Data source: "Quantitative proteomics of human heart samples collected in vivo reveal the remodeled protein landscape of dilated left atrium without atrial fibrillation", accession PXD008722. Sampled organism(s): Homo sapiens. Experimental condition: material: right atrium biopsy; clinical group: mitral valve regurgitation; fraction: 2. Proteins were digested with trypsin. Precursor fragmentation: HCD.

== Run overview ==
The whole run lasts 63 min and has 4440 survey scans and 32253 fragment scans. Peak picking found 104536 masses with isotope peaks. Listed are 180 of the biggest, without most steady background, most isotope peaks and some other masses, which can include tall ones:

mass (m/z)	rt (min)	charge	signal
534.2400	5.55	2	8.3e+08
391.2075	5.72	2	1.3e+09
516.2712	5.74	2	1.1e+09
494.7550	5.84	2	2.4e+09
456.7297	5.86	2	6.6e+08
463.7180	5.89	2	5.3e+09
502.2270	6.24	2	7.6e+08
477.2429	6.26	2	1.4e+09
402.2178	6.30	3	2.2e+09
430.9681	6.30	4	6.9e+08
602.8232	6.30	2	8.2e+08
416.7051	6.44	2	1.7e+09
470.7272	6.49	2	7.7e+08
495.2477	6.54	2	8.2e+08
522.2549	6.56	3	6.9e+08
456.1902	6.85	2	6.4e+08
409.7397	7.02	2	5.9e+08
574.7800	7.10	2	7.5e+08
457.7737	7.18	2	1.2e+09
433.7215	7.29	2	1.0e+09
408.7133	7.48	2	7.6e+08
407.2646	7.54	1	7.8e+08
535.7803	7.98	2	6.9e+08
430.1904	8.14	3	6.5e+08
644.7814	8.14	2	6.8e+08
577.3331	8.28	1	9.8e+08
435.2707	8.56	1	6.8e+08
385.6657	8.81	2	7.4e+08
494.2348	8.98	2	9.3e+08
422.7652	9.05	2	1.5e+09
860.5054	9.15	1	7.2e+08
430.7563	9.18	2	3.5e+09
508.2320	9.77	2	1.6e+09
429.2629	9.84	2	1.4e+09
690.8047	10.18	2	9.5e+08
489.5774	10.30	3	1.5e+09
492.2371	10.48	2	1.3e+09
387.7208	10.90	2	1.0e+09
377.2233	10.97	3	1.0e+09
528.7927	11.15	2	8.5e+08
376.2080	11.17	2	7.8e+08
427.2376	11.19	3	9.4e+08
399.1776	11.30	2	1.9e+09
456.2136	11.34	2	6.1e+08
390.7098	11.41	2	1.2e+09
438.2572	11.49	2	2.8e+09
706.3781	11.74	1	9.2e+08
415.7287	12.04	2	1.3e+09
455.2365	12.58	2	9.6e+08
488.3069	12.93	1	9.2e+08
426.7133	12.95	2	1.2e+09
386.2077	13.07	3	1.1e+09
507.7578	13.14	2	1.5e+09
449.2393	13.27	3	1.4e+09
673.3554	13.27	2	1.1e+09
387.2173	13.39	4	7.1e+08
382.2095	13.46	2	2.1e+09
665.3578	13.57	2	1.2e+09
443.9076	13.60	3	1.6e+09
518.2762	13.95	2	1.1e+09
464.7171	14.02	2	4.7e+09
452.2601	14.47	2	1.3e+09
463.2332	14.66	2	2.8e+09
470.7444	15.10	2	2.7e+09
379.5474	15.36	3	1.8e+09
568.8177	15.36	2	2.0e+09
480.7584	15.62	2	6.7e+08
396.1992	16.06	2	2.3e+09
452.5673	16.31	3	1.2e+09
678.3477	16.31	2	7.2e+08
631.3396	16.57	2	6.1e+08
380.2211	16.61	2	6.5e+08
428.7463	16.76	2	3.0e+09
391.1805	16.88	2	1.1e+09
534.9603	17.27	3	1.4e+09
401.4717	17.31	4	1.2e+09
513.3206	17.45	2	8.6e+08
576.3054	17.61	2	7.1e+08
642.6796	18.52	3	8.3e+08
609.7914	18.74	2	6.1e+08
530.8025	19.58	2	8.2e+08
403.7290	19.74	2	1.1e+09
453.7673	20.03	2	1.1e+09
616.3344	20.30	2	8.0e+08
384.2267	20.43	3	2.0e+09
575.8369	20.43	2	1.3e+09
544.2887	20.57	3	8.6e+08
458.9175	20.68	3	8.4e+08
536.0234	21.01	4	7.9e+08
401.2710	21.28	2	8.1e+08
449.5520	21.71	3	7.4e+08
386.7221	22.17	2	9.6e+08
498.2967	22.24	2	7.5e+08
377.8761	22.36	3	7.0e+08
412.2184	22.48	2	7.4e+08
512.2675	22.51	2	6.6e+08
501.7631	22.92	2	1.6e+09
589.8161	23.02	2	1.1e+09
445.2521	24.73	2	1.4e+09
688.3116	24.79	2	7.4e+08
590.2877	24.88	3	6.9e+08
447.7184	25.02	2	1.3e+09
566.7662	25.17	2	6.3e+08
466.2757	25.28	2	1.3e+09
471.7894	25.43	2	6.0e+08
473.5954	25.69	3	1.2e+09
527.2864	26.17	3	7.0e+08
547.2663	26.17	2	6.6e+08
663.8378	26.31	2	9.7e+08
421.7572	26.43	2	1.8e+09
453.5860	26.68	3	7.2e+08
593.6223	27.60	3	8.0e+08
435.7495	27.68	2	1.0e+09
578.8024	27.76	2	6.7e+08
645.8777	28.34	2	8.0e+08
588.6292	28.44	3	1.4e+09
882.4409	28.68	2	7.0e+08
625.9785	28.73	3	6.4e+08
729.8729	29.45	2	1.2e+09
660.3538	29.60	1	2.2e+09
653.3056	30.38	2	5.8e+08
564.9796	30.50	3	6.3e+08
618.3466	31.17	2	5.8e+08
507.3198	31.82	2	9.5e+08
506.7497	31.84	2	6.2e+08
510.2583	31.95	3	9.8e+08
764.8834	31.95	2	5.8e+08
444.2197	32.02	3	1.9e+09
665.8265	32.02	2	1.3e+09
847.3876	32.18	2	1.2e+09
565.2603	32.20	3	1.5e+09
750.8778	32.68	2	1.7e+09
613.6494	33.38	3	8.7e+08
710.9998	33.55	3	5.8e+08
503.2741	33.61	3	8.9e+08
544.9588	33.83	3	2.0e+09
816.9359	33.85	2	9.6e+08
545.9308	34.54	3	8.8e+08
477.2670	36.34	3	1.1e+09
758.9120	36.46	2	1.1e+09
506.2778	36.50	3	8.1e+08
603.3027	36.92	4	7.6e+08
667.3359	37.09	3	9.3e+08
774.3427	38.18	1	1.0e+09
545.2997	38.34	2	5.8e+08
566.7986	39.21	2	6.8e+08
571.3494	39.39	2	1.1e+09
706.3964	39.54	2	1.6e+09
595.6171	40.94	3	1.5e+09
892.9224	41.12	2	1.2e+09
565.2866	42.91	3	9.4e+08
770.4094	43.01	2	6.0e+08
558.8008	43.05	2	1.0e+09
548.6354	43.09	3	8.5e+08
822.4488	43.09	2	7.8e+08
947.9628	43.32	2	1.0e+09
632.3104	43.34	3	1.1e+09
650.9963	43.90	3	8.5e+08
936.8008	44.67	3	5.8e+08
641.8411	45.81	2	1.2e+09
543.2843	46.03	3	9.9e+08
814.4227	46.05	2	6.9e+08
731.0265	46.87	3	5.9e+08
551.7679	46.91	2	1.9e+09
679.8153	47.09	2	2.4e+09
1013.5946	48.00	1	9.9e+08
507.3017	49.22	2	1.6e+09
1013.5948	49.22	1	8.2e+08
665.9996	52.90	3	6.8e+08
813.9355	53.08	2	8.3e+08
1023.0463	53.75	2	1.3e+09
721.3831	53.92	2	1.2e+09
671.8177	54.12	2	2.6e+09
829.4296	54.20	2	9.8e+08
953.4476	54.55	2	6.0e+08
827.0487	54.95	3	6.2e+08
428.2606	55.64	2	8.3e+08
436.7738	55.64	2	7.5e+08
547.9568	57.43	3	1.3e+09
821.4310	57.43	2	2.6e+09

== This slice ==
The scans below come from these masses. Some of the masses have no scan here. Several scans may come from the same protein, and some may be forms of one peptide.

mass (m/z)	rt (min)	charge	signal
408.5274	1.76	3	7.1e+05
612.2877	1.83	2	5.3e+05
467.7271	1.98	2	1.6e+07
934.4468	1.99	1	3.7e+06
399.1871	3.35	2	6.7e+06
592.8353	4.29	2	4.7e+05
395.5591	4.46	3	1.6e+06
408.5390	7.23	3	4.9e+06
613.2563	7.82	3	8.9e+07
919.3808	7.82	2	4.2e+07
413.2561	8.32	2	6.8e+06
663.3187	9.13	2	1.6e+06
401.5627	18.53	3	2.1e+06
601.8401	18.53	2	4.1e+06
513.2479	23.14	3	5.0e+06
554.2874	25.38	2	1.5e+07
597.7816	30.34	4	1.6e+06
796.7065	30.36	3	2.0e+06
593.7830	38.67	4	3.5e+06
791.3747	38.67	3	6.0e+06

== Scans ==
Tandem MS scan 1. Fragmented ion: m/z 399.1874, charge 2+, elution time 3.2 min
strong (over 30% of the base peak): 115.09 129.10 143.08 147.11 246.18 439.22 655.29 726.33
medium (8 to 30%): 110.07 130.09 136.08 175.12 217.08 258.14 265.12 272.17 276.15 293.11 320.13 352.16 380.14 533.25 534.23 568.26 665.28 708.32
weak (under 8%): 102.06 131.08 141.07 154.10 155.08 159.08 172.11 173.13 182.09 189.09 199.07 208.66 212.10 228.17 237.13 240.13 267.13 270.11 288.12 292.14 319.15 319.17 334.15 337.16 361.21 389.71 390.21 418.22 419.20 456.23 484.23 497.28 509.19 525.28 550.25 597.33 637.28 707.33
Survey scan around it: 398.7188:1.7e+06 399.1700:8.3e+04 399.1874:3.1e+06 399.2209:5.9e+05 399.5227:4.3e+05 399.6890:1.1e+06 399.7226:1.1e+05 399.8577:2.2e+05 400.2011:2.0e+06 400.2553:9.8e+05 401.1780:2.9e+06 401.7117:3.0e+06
Top hit: AASEYEK
P(correct): 99%
Other candidates: none found
Annotation:
y5: 655.29
a2: 115.09
y1: 147.11
y1-18: 129.10
y3: 439.22
b2: 143.08
y6: 726.33
y1-17: 130.09
immonium Y: 136.08
y2-18: 258.14
y2: 276.15
internal SE: 217.08
internal EY: 293.11
y4: 568.26
internal SEY: 380.14
y6-18: 708.32
internal EY-28: 265.12
internal SE-28: 189.09
internal SEYE: 509.19
y4-18: 550.25
immonium E: 102.06
internal AS: 159.08
internal ASE: 288.12
internal ASE-18: 270.11
y5-18: 637.28
internal AS-28: 131.08
internal AS-18: 141.07
internal SE-18: 199.07
b3-18: 212.10

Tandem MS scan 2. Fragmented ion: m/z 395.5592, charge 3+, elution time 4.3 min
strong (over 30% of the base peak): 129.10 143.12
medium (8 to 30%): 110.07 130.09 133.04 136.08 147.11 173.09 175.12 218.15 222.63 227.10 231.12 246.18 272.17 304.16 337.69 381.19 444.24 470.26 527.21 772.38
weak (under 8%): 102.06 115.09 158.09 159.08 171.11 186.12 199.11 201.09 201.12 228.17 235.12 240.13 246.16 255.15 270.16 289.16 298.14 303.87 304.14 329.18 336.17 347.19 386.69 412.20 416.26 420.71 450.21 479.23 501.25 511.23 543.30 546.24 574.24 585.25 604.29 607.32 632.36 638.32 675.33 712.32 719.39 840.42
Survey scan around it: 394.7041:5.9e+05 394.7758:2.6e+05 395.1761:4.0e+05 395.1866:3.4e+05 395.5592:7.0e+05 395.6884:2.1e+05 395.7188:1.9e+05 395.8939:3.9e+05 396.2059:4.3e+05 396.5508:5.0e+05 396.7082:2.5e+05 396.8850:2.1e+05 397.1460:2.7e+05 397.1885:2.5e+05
Top hit: VKGKPAENDVK
P(correct): 99%
Other candidates: none found
Annotation:
y1-18: 129.10
y1: 147.11
y7: 772.38
y1-17: 130.09
y2: 246.18
y10(2+): 543.30
y7(2+): 386.69
immonium E: 102.06
b2: 228.17
y5: 604.29
y6: 675.33

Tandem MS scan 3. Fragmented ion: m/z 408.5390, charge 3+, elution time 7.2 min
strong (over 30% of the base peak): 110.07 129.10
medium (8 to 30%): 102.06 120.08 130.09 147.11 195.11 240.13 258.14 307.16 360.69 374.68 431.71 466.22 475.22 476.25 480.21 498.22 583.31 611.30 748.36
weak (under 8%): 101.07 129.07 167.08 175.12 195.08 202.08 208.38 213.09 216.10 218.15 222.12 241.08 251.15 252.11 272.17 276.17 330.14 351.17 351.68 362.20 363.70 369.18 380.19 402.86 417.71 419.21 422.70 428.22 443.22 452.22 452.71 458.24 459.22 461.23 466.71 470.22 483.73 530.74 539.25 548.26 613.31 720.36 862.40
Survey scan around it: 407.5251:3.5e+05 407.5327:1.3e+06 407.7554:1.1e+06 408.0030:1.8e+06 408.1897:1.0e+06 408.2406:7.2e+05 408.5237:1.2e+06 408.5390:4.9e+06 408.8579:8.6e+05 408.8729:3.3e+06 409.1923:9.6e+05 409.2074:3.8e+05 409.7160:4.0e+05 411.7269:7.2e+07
Top hit: [Gln->pyro-Glu]-QEKELHNSQK
P(correct): 99%
Other candidates: none found
Annotation:
y1-18: 129.10
immonium H: 110.07
b4: 498.22
y1: 147.11
y1-17: 130.09
y4: 476.25
b7(2+): 431.71
b5: 611.30
b8(2+): 475.22
b6: 748.36
b4-18: 480.21
b6(2+): 374.68
immonium E: 102.06
y5(2+): 307.16
y2-17: 258.14
a5: 583.31
b8-18(2+): 466.22
y3: 362.20
p-17(3+): 402.86
immonium Q: 101.07
y4-17: 459.22
b3: 369.18
y5: 613.31
b8-17(2+): 466.71
b9-17(2+): 530.74
internal HN: 252.11
a6: 720.36
y7-18(2+): 419.21
a2: 213.09
b2: 241.08
internal SQ: 216.10
y6(2+): 363.70
b9(2+): 539.25
y4-18: 458.24
internal NS: 202.08
b7-18(2+): 422.70
a4: 470.22
internal LH: 251.15
b3-18: 351.17
internal NSQ: 330.14
y7(2+): 428.22
b7: 862.40
internal ELH: 380.19

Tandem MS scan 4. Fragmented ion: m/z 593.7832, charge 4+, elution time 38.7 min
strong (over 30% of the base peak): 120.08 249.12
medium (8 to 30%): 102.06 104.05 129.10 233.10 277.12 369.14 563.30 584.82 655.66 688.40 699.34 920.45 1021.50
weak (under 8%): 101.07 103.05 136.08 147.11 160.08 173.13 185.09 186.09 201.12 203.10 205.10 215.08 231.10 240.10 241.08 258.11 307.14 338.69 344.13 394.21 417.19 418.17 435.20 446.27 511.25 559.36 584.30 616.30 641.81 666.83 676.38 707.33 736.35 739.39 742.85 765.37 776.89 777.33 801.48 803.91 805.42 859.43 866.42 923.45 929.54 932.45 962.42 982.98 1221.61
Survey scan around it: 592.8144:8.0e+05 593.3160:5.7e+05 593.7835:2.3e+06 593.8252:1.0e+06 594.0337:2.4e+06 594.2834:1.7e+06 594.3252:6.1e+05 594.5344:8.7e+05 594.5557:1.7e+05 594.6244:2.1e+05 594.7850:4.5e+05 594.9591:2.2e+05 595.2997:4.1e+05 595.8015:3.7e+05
Top hit: FEMTEQEKQSITDELKQC[Carbamidomethyl]K
P(correct): 99%
Other candidates: none found
Annotation:
immonium F: 120.08
a2: 249.12
b2: 277.12
y8: 1021.50
y1-18: 129.10
y7: 920.45
y4: 563.30
internal MT: 233.10
immonium E: 102.06
immonium M: 104.05
y17(3+): 699.34
y16(3+): 655.66
y6: 805.42
y16(2+): 982.98
y8(2+): 511.25
y5: 676.38
y3: 435.20
immonium Q: 101.07
y2: 307.14
internal EQ: 258.11
y14-17(2+): 859.43
internal MT-28: 205.10
y15(2+): 932.45
y12(2+): 739.39
y3-17: 418.17
y3-18: 417.19
y1: 147.11
internal EQ-18: 240.10
y6-18(2+): 394.21
y10: 1221.61
y13(2+): 803.91
internal TE: 231.10
internal TE-28: 203.10
y11-17(2+): 666.83
y15-18(2+): 923.45
internal MT-18: 215.08
y5(2+): 338.69
internal SI: 201.12
internal SI-28: 173.13

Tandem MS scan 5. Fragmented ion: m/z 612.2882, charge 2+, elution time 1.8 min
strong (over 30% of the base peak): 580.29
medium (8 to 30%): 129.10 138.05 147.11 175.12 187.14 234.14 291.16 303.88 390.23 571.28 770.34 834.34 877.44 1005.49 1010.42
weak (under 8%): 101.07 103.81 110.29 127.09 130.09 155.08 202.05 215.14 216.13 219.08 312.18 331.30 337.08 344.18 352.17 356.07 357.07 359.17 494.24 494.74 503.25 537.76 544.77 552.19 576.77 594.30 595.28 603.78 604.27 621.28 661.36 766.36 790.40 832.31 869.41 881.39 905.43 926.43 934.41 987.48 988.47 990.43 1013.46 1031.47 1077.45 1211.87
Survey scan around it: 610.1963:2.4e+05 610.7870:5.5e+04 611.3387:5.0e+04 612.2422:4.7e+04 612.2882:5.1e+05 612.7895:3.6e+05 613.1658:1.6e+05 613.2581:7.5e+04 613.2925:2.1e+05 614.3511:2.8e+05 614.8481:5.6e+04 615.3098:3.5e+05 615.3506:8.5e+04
Top hit: AM[Oxidation]QSERDVGSK
P(correct): 99%
Other candidates: none found
Annotation:
p-64(2+): 580.29
y4: 390.23
b7-64: 770.34
y9: 1005.49
b7: 834.34
y8: 877.44
y1: 147.11
y1-18: 129.10
y3: 291.16
y2: 234.14
y1-17: 130.09
b2: 219.08
p-17(2+): 603.78
b2-64: 155.08
y10-64(2+): 544.77
b9-64: 926.43
y9-17: 988.47
y10(2+): 576.77
y9(2+): 503.25
y6: 661.36
y7: 790.40
b10: 1077.45
b9: 990.43
immonium Q: 101.07
b8-64: 869.41
y9-18: 987.48
b10-64: 1013.46
y9-17(2+): 494.74
y2-18: 216.13
y9-18(2+): 494.24

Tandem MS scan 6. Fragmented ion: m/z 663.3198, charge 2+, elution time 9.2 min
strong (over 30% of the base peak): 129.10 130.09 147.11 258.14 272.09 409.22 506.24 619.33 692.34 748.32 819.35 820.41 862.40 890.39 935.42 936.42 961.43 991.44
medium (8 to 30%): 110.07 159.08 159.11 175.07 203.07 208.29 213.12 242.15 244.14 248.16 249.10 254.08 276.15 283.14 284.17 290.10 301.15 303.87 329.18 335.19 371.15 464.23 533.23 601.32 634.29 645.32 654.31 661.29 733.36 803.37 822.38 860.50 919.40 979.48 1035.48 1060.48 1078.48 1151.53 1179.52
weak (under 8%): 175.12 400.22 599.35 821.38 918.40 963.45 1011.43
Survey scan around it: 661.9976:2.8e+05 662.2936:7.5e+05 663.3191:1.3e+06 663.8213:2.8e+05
Top hit: AYRN[Deamidated]QVEESTK
P(correct): 95%
Other candidates: none found
Annotation:
b4: 506.24
y1-18: 129.10
y1: 147.11
y8: 935.42
b8: 991.44
b7: 862.40
y1-17: 130.09
y7: 820.41
y6: 692.34
y2: 248.16
y3: 335.19
b9: 1078.48
b10: 1179.52
p-18(2+): 654.31
y4: 464.23
b5: 634.29
b6: 733.36
y7-17: 803.37
a10: 1151.53
b9-18: 1060.48
a8: 963.45
y8-17: 918.40

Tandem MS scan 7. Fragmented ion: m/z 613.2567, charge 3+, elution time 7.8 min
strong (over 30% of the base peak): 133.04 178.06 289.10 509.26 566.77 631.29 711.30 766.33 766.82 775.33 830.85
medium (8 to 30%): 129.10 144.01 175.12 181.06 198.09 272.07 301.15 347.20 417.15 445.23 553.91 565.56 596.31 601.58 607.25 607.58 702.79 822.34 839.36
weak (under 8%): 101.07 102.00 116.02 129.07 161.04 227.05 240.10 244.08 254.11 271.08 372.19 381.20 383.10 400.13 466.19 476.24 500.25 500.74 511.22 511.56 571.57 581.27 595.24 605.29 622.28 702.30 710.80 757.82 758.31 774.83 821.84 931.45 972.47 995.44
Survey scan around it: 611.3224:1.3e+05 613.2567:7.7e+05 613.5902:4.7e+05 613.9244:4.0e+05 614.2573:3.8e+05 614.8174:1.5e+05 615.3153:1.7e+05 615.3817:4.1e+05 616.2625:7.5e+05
Top hit: C[Carbamidomethyl]QQC[Carbamidomethyl]EDQQREEATR
P(correct): 99%
Other candidates: none found
Annotation:
y11(2+): 711.30
y12(2+): 775.33
y12-17(2+): 766.82
y8(2+): 509.26
y13-17(2+): 830.85
y10(2+): 631.29
b2: 289.10
a1: 133.04
y12-18(2+): 766.33
y9(2+): 566.77
p-17(3+): 607.58
y1: 175.12
b2-17: 272.07
p-18(3+): 607.25
y13(2+): 839.36
y7(2+): 445.23
b3: 417.15
y3: 347.20
y11-17(2+): 702.79
y10-18(2+): 622.28
b3-17: 400.13
y4: 476.24
b2-18: 271.08
y5: 605.29
y8-17(2+): 500.74
y6(2+): 381.20
immonium Q: 101.07
y8-18(2+): 500.25
y11-18(2+): 702.30

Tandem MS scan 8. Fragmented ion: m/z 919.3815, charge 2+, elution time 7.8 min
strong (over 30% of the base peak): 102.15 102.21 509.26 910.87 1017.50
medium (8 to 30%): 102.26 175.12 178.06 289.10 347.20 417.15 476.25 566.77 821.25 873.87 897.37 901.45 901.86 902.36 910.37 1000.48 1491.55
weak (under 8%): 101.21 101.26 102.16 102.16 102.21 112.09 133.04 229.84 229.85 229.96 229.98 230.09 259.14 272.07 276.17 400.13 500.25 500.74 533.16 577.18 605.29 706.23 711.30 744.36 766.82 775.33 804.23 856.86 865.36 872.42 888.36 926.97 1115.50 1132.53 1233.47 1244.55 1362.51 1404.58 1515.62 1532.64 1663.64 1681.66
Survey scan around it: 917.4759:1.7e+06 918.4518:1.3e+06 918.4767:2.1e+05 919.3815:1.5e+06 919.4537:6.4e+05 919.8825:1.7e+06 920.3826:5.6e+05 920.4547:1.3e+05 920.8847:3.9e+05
The same neutral mass as scan 7, at another charge and at about the same time. Shared peaks include that scan's y1, y3, y4, y5, y8(2+), y9(2+), y11(2+) and y12(2+).
Top hit: C[Carbamidomethyl]QQC[Carbamidomethyl]EDQQREEATR
P(correct): 99%
Other candidates: none found
Annotation:
p-17(2+): 910.87
y8(2+): 509.26
y8: 1017.50
y1: 175.12
y3: 347.20
p-18(2+): 910.37
b6: 821.25
b2: 289.10
y4: 476.25
b3: 417.15
b11: 1491.55
y9(2+): 566.77
y8-17: 1000.48
y11-17: 1404.58
y5: 605.29
y9-17: 1115.50
b13: 1663.64
b10: 1362.51
y6-17: 744.36
y12-17: 1532.64
a1: 133.04
y10-17: 1244.55
y2: 276.17
y12-17(2+): 766.82
y7-17: 872.42
b2-17: 272.07
y8-18(2+): 500.25
y2-17: 259.14
y8-17(2+): 500.74
b3-17: 400.13
y12(2+): 775.33
internal QC[Carbamidomethyl]ED: 533.16
b4: 577.18
b9: 1233.47
y11(2+): 711.30
y9: 1132.53
b5: 706.23
immonium R-17: 112.09
b6-17: 804.23

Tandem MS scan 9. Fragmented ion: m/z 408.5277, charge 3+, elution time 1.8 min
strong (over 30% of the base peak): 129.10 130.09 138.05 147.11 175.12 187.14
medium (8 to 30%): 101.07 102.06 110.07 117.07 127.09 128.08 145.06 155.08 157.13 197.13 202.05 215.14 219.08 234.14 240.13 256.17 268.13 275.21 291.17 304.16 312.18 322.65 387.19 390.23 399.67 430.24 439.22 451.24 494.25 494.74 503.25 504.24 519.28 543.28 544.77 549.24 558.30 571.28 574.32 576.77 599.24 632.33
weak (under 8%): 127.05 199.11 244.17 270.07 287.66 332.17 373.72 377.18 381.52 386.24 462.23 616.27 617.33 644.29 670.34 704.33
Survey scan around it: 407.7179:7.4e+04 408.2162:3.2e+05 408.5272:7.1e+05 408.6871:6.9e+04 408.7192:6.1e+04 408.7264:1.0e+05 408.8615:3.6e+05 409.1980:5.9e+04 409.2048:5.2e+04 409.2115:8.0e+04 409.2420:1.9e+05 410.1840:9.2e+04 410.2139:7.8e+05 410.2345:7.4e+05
The same neutral mass as scan 5, at another charge and at about the same time. Shared peaks include scan 5's b2, y1, y2, y3, y4, y9(2+) and y10(2+).
Top hit: AM[Oxidation]QSERDVGSK
P(correct): 99%
Other candidates: none found
Annotation:
y1-18: 129.10
y1: 147.11
y1-17: 130.09
y9-17(2+): 494.74
y7-17(2+): 387.19
b2-64: 155.08
y9(2+): 503.25
y4: 390.23
y10-64(2+): 544.77
y9-18(2+): 494.25
y8(2+): 439.22
immonium E: 102.06
immonium Q: 101.07
y3: 291.17
b2: 219.08
y2: 234.14
y10(2+): 576.77

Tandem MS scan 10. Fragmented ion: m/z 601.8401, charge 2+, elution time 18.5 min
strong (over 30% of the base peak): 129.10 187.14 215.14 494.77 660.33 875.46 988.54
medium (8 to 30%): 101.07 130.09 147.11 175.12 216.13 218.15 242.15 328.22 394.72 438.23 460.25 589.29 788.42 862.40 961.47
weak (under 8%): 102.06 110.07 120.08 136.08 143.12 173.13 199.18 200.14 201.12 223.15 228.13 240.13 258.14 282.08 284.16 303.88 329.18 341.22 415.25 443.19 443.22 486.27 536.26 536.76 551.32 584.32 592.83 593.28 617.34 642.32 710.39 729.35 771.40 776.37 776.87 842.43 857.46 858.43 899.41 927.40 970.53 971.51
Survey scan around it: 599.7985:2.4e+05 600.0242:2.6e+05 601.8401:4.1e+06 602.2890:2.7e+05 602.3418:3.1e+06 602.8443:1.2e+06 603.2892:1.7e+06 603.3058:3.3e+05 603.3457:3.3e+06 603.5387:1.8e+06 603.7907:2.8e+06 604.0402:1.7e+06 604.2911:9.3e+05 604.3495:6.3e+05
Top hit: TLLSKAENQAK
P(correct): 99%
Other candidates: none found
Annotation:
a2: 187.14
b2: 215.14
y8: 875.46
y1-18: 129.10
y9: 988.54
y6: 660.33
y9(2+): 494.77
y7: 788.42
y1: 147.11
y8(2+): 438.23
y1-17: 130.09
y4: 460.25
y2: 218.15
y7(2+): 394.72
internal SK: 216.13
y5: 589.29
immonium Q: 101.07
b3: 328.22
y8-17: 858.43
y10(2+): 551.32
y2-17: 201.12
y7-17: 771.40
y9-17: 971.51
immonium E: 102.06
y4-17: 443.22
y2-18: 200.14
y9-18: 970.53
p-18(2+): 592.83
y6-18: 642.32
b4: 415.25
y9-17(2+): 486.27
y3-17: 329.18
internal AENQ: 443.19

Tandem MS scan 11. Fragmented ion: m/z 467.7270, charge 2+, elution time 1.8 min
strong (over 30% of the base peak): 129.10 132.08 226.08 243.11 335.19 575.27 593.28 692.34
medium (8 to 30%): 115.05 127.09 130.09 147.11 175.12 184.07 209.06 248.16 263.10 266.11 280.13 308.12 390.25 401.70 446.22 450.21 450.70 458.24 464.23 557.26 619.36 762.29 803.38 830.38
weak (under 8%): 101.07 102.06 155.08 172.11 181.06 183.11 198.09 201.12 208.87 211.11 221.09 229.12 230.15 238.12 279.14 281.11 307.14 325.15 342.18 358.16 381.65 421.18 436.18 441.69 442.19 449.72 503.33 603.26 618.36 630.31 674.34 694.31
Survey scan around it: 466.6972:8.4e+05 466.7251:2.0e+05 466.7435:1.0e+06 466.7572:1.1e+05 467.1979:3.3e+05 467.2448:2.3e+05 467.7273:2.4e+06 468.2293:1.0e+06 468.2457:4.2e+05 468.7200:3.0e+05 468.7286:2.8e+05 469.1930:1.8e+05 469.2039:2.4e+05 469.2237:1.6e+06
Relative to scan 6, this peptide measures about 391.19 Da lighter. The peaks in common include that scan's y1, y2, y3, y4 and y6. Moved by the same mass: that scan's b5 to 243.11 (b2 here), b6 to 342.18 (b3 here).
Top hit: NQVEESTK
P(correct): 99%
Other candidates: none found
Annotation:
y6: 692.34
y5: 593.28
y5-18: 575.27
b2: 243.11
y1-18: 129.10
b2-17: 226.08
y3: 335.19
y4: 464.23
y1: 147.11
y2: 248.16
y7-17: 803.38
y4-18: 446.22
y1-17: 130.09
y7-18(2+): 401.70
internal VE: 229.12
immonium E: 102.06
b3: 342.18
immonium Q: 101.07
internal VE-28: 201.12
y2-18: 230.15
y6-18: 674.34
internal VEE: 358.16
internal VE-18: 211.11
b3-17: 325.15

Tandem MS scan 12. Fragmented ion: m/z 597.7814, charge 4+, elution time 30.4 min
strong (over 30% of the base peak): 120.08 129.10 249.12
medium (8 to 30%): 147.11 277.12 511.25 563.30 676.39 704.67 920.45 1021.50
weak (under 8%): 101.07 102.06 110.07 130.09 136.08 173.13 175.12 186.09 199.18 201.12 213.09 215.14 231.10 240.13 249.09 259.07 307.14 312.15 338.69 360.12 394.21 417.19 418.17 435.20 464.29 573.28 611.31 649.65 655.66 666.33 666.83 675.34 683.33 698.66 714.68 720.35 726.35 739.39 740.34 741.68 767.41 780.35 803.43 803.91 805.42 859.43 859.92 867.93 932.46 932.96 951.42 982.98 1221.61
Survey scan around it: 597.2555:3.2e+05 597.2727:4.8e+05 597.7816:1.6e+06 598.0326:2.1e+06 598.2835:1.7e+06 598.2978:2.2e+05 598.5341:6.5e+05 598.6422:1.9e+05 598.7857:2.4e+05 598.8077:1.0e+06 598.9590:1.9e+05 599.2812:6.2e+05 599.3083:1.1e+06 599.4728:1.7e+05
Compared with scan 4, this peptide measures about 15.99 Da heavier. Recurring here: scan 4's y8, y8(2+), y10, y12(2+), y13(2+), y15(2+), y16(2+) and y16(3+). Moved by the same mass, divided by the ion's charge: scan 4's y17(3+) to 704.67.
Top hit: FEM[Oxidation]TEQEKQSITDELKQC[Carbamidomethyl]K
P(correct): 99%
Other candidates: none found
Annotation:
immonium F: 120.08
a2: 249.12
y1-18: 129.10
y8: 1021.50
b2: 277.12
y4: 563.30
y8(2+): 511.25
y7: 920.45
y17(3+): 704.67
y5: 676.39
y1: 147.11
y6: 805.42
immonium E: 102.06
y6-18(2+): 394.21
y2: 307.14
internal SI-28: 173.13
y3: 435.20
y3-18: 417.19
immonium Q: 101.07
y16(3+): 655.66
y10(2+): 611.31
y3-17: 418.17
y5(2+): 338.69
y11-17(2+): 666.83
y12(2+): 739.39
y1-17: 130.09
internal SI: 201.12
y14-17(2+) isotope: 859.92
y13(2+): 803.91
y16(2+): 982.98
y15(2+) isotope: 932.96
y11(2+): 675.34
internal TE-18: 213.09
y10: 1221.61
internal M[Oxidation]T: 249.09
y14-17(2+): 859.43
y14(2+): 867.93
internal TE: 231.10
y15(2+): 932.46
y11-18(2+): 666.33
internal IT: 215.14

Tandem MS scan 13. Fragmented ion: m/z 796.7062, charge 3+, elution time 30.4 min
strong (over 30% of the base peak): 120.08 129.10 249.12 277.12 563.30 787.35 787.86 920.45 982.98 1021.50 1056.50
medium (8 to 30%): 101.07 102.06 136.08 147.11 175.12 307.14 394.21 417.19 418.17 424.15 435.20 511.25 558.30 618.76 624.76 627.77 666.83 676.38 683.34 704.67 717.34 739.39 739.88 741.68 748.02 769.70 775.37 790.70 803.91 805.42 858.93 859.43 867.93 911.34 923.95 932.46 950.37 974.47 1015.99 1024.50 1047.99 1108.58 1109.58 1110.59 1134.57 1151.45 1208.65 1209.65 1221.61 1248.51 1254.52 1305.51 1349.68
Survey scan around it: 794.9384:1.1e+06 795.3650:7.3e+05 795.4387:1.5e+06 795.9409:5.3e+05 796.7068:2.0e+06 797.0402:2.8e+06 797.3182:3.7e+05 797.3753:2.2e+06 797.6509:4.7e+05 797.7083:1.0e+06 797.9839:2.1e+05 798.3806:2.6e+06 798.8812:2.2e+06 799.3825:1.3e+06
The same neutral mass as scan 12, at another charge and at about the same time. The peaks in common include scan 12's y8(2+), y10, y12(2+), y13(2+), y14(2+), y15(2+), y16(2+) and y17(3+).
Top hit: FEM[Oxidation]TEQEKQSITDELKQC[Carbamidomethyl]K
P(correct): 99%
Other candidates: none found
Annotation:
y8: 1021.50
immonium F: 120.08
a2: 249.12
b2: 277.12
y1-18: 129.10
y16(2+): 982.98
y7: 920.45
y17(2+): 1056.50
y4: 563.30
y6: 805.42
y10: 1221.61
y17-64(2+): 1024.50
y3: 435.20
y2: 307.14
p-64(3+): 775.37
y5: 676.38
y8(2+): 511.25
y15(2+): 932.46
b3: 424.15
y14-17(2+): 859.43
y9: 1134.57
y17(3+): 704.67
y3-18: 417.19
y1: 147.11
y16-17(2+): 974.47
y3-17: 418.17
y14(2+): 867.93
b10: 1254.52
y17-17(2+): 1047.99
y12(2+) isotope: 739.88
y11: 1349.68
b7: 911.34
immonium Q: 101.07
y12(2+): 739.39
y13(2+): 803.91
y6-18(2+): 394.21
b10(2+): 627.77
y14-18(2+): 858.93
y11-17(2+): 666.83
p-18(3+): 790.70
b10-18(2+): 618.76
immonium E: 102.06

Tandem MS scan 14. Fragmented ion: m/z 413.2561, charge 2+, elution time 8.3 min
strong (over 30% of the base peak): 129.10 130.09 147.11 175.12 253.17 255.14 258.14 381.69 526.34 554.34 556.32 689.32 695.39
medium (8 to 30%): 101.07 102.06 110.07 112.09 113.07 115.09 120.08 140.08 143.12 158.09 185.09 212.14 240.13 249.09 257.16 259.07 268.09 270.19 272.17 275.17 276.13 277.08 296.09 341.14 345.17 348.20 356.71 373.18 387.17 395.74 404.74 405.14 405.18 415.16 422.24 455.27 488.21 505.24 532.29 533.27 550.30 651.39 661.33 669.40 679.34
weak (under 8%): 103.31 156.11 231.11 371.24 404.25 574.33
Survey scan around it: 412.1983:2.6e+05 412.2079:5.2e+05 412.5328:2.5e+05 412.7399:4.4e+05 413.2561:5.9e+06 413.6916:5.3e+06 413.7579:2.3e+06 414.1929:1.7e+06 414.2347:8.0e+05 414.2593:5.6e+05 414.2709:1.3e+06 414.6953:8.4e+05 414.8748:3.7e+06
Top hit: LRGQVPR
P(correct): 99%
Other candidates: none found
Annotation:
y5: 556.32
y2-17: 255.14
b5: 554.34
a5: 526.34
y1: 175.12
b2-17: 253.17
y6-17: 695.39
b4: 455.27
p-17(2+): 404.74
y2: 272.17
y6-17(2+): 348.20
immonium R-17: 112.09
y1-17: 158.09
immonium Q: 101.07
b6: 651.39
y6(2+): 356.71
b2: 270.19
y3: 371.24
p-18(2+): 404.25

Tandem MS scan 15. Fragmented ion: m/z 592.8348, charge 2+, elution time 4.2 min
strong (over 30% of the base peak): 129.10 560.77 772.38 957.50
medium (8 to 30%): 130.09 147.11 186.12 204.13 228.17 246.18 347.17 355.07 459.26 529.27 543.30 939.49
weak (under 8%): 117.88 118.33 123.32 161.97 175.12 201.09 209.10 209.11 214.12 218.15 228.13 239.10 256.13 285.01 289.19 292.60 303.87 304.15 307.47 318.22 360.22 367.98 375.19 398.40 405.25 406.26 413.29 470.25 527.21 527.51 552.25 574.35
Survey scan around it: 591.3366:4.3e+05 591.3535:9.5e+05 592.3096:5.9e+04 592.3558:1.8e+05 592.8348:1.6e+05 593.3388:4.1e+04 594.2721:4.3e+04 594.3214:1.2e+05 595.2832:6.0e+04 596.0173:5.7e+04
The same neutral mass as scan 2, at another charge and at about the same time. The peaks in common include scan 2's b2, y1, y2, y7 and y10(2+).
Top hit: VKGKPAENDVK
P(correct): 98%
Other candidates: none found
Annotation:
y1-18: 129.10
y7: 772.38
y9: 957.50
y1: 147.11
y2: 246.18
y10(2+): 543.30
b9: 939.49
y1-17: 130.09
b2: 228.17
internal PAEND: 527.21
b4: 413.29
b9(2+): 470.25

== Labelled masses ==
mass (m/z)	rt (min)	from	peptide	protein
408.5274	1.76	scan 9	AM[Oxidation]QSERDVGSK	ITGA7
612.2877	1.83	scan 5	AM[Oxidation]QSERDVGSK	ITGA7
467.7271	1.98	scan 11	NQVEESTK	SLMAP
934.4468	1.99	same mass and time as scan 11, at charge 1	NQVEESTK	SLMAP
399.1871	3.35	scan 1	AASEYEK	SLMAP
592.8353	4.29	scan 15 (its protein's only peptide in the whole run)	VKGKPAENDVK	UBLCP1 (rests on one peptide)
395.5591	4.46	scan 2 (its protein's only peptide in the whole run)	VKGKPAENDVK	UBLCP1 (rests on one peptide)
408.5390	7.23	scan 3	[Gln->pyro-Glu]-QEKELHNSQK	SLMAP
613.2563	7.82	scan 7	C[Carbamidomethyl]QQC[Carbamidomethyl]EDQQREEATR	SLMAP
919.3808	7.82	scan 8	C[Carbamidomethyl]QQC[Carbamidomethyl]EDQQREEATR	SLMAP
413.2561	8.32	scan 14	LRGQVPR	ITGA7
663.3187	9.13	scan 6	AYRN[Deamidated]QVEESTK	SLMAP
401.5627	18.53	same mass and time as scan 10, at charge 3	TLLSKAENQAK	SLMAP
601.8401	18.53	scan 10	TLLSKAENQAK	SLMAP
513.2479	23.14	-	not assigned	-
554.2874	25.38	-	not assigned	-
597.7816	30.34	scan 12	FEM[Oxidation]TEQEKQSITDELKQC[Carbamidomethyl]K	SLMAP
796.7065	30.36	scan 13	FEM[Oxidation]TEQEKQSITDELKQC[Carbamidomethyl]K	SLMAP
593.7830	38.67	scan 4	FEMTEQEKQSITDELKQC[Carbamidomethyl]K	SLMAP
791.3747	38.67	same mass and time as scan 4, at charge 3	FEMTEQEKQSITDELKQC[Carbamidomethyl]K	SLMAP

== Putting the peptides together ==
- Scans 1, 3, 4, 6, 7, 8, 10, 11, 12 and 13: 7 peptides of Sarcolemmal membrane-associated protein (SLMAP, Q14BN4). These scans cover residues 533-543, 622-628, 641-654, 690-699, 738-748 and 768-786 of its 828 residues.
- Scans 5, 9 and 14: 2 peptides of Integrin alpha-7 (ITGA7, Q13683). These scans cover residues 580-586 and 873-883 of its 1181 residues.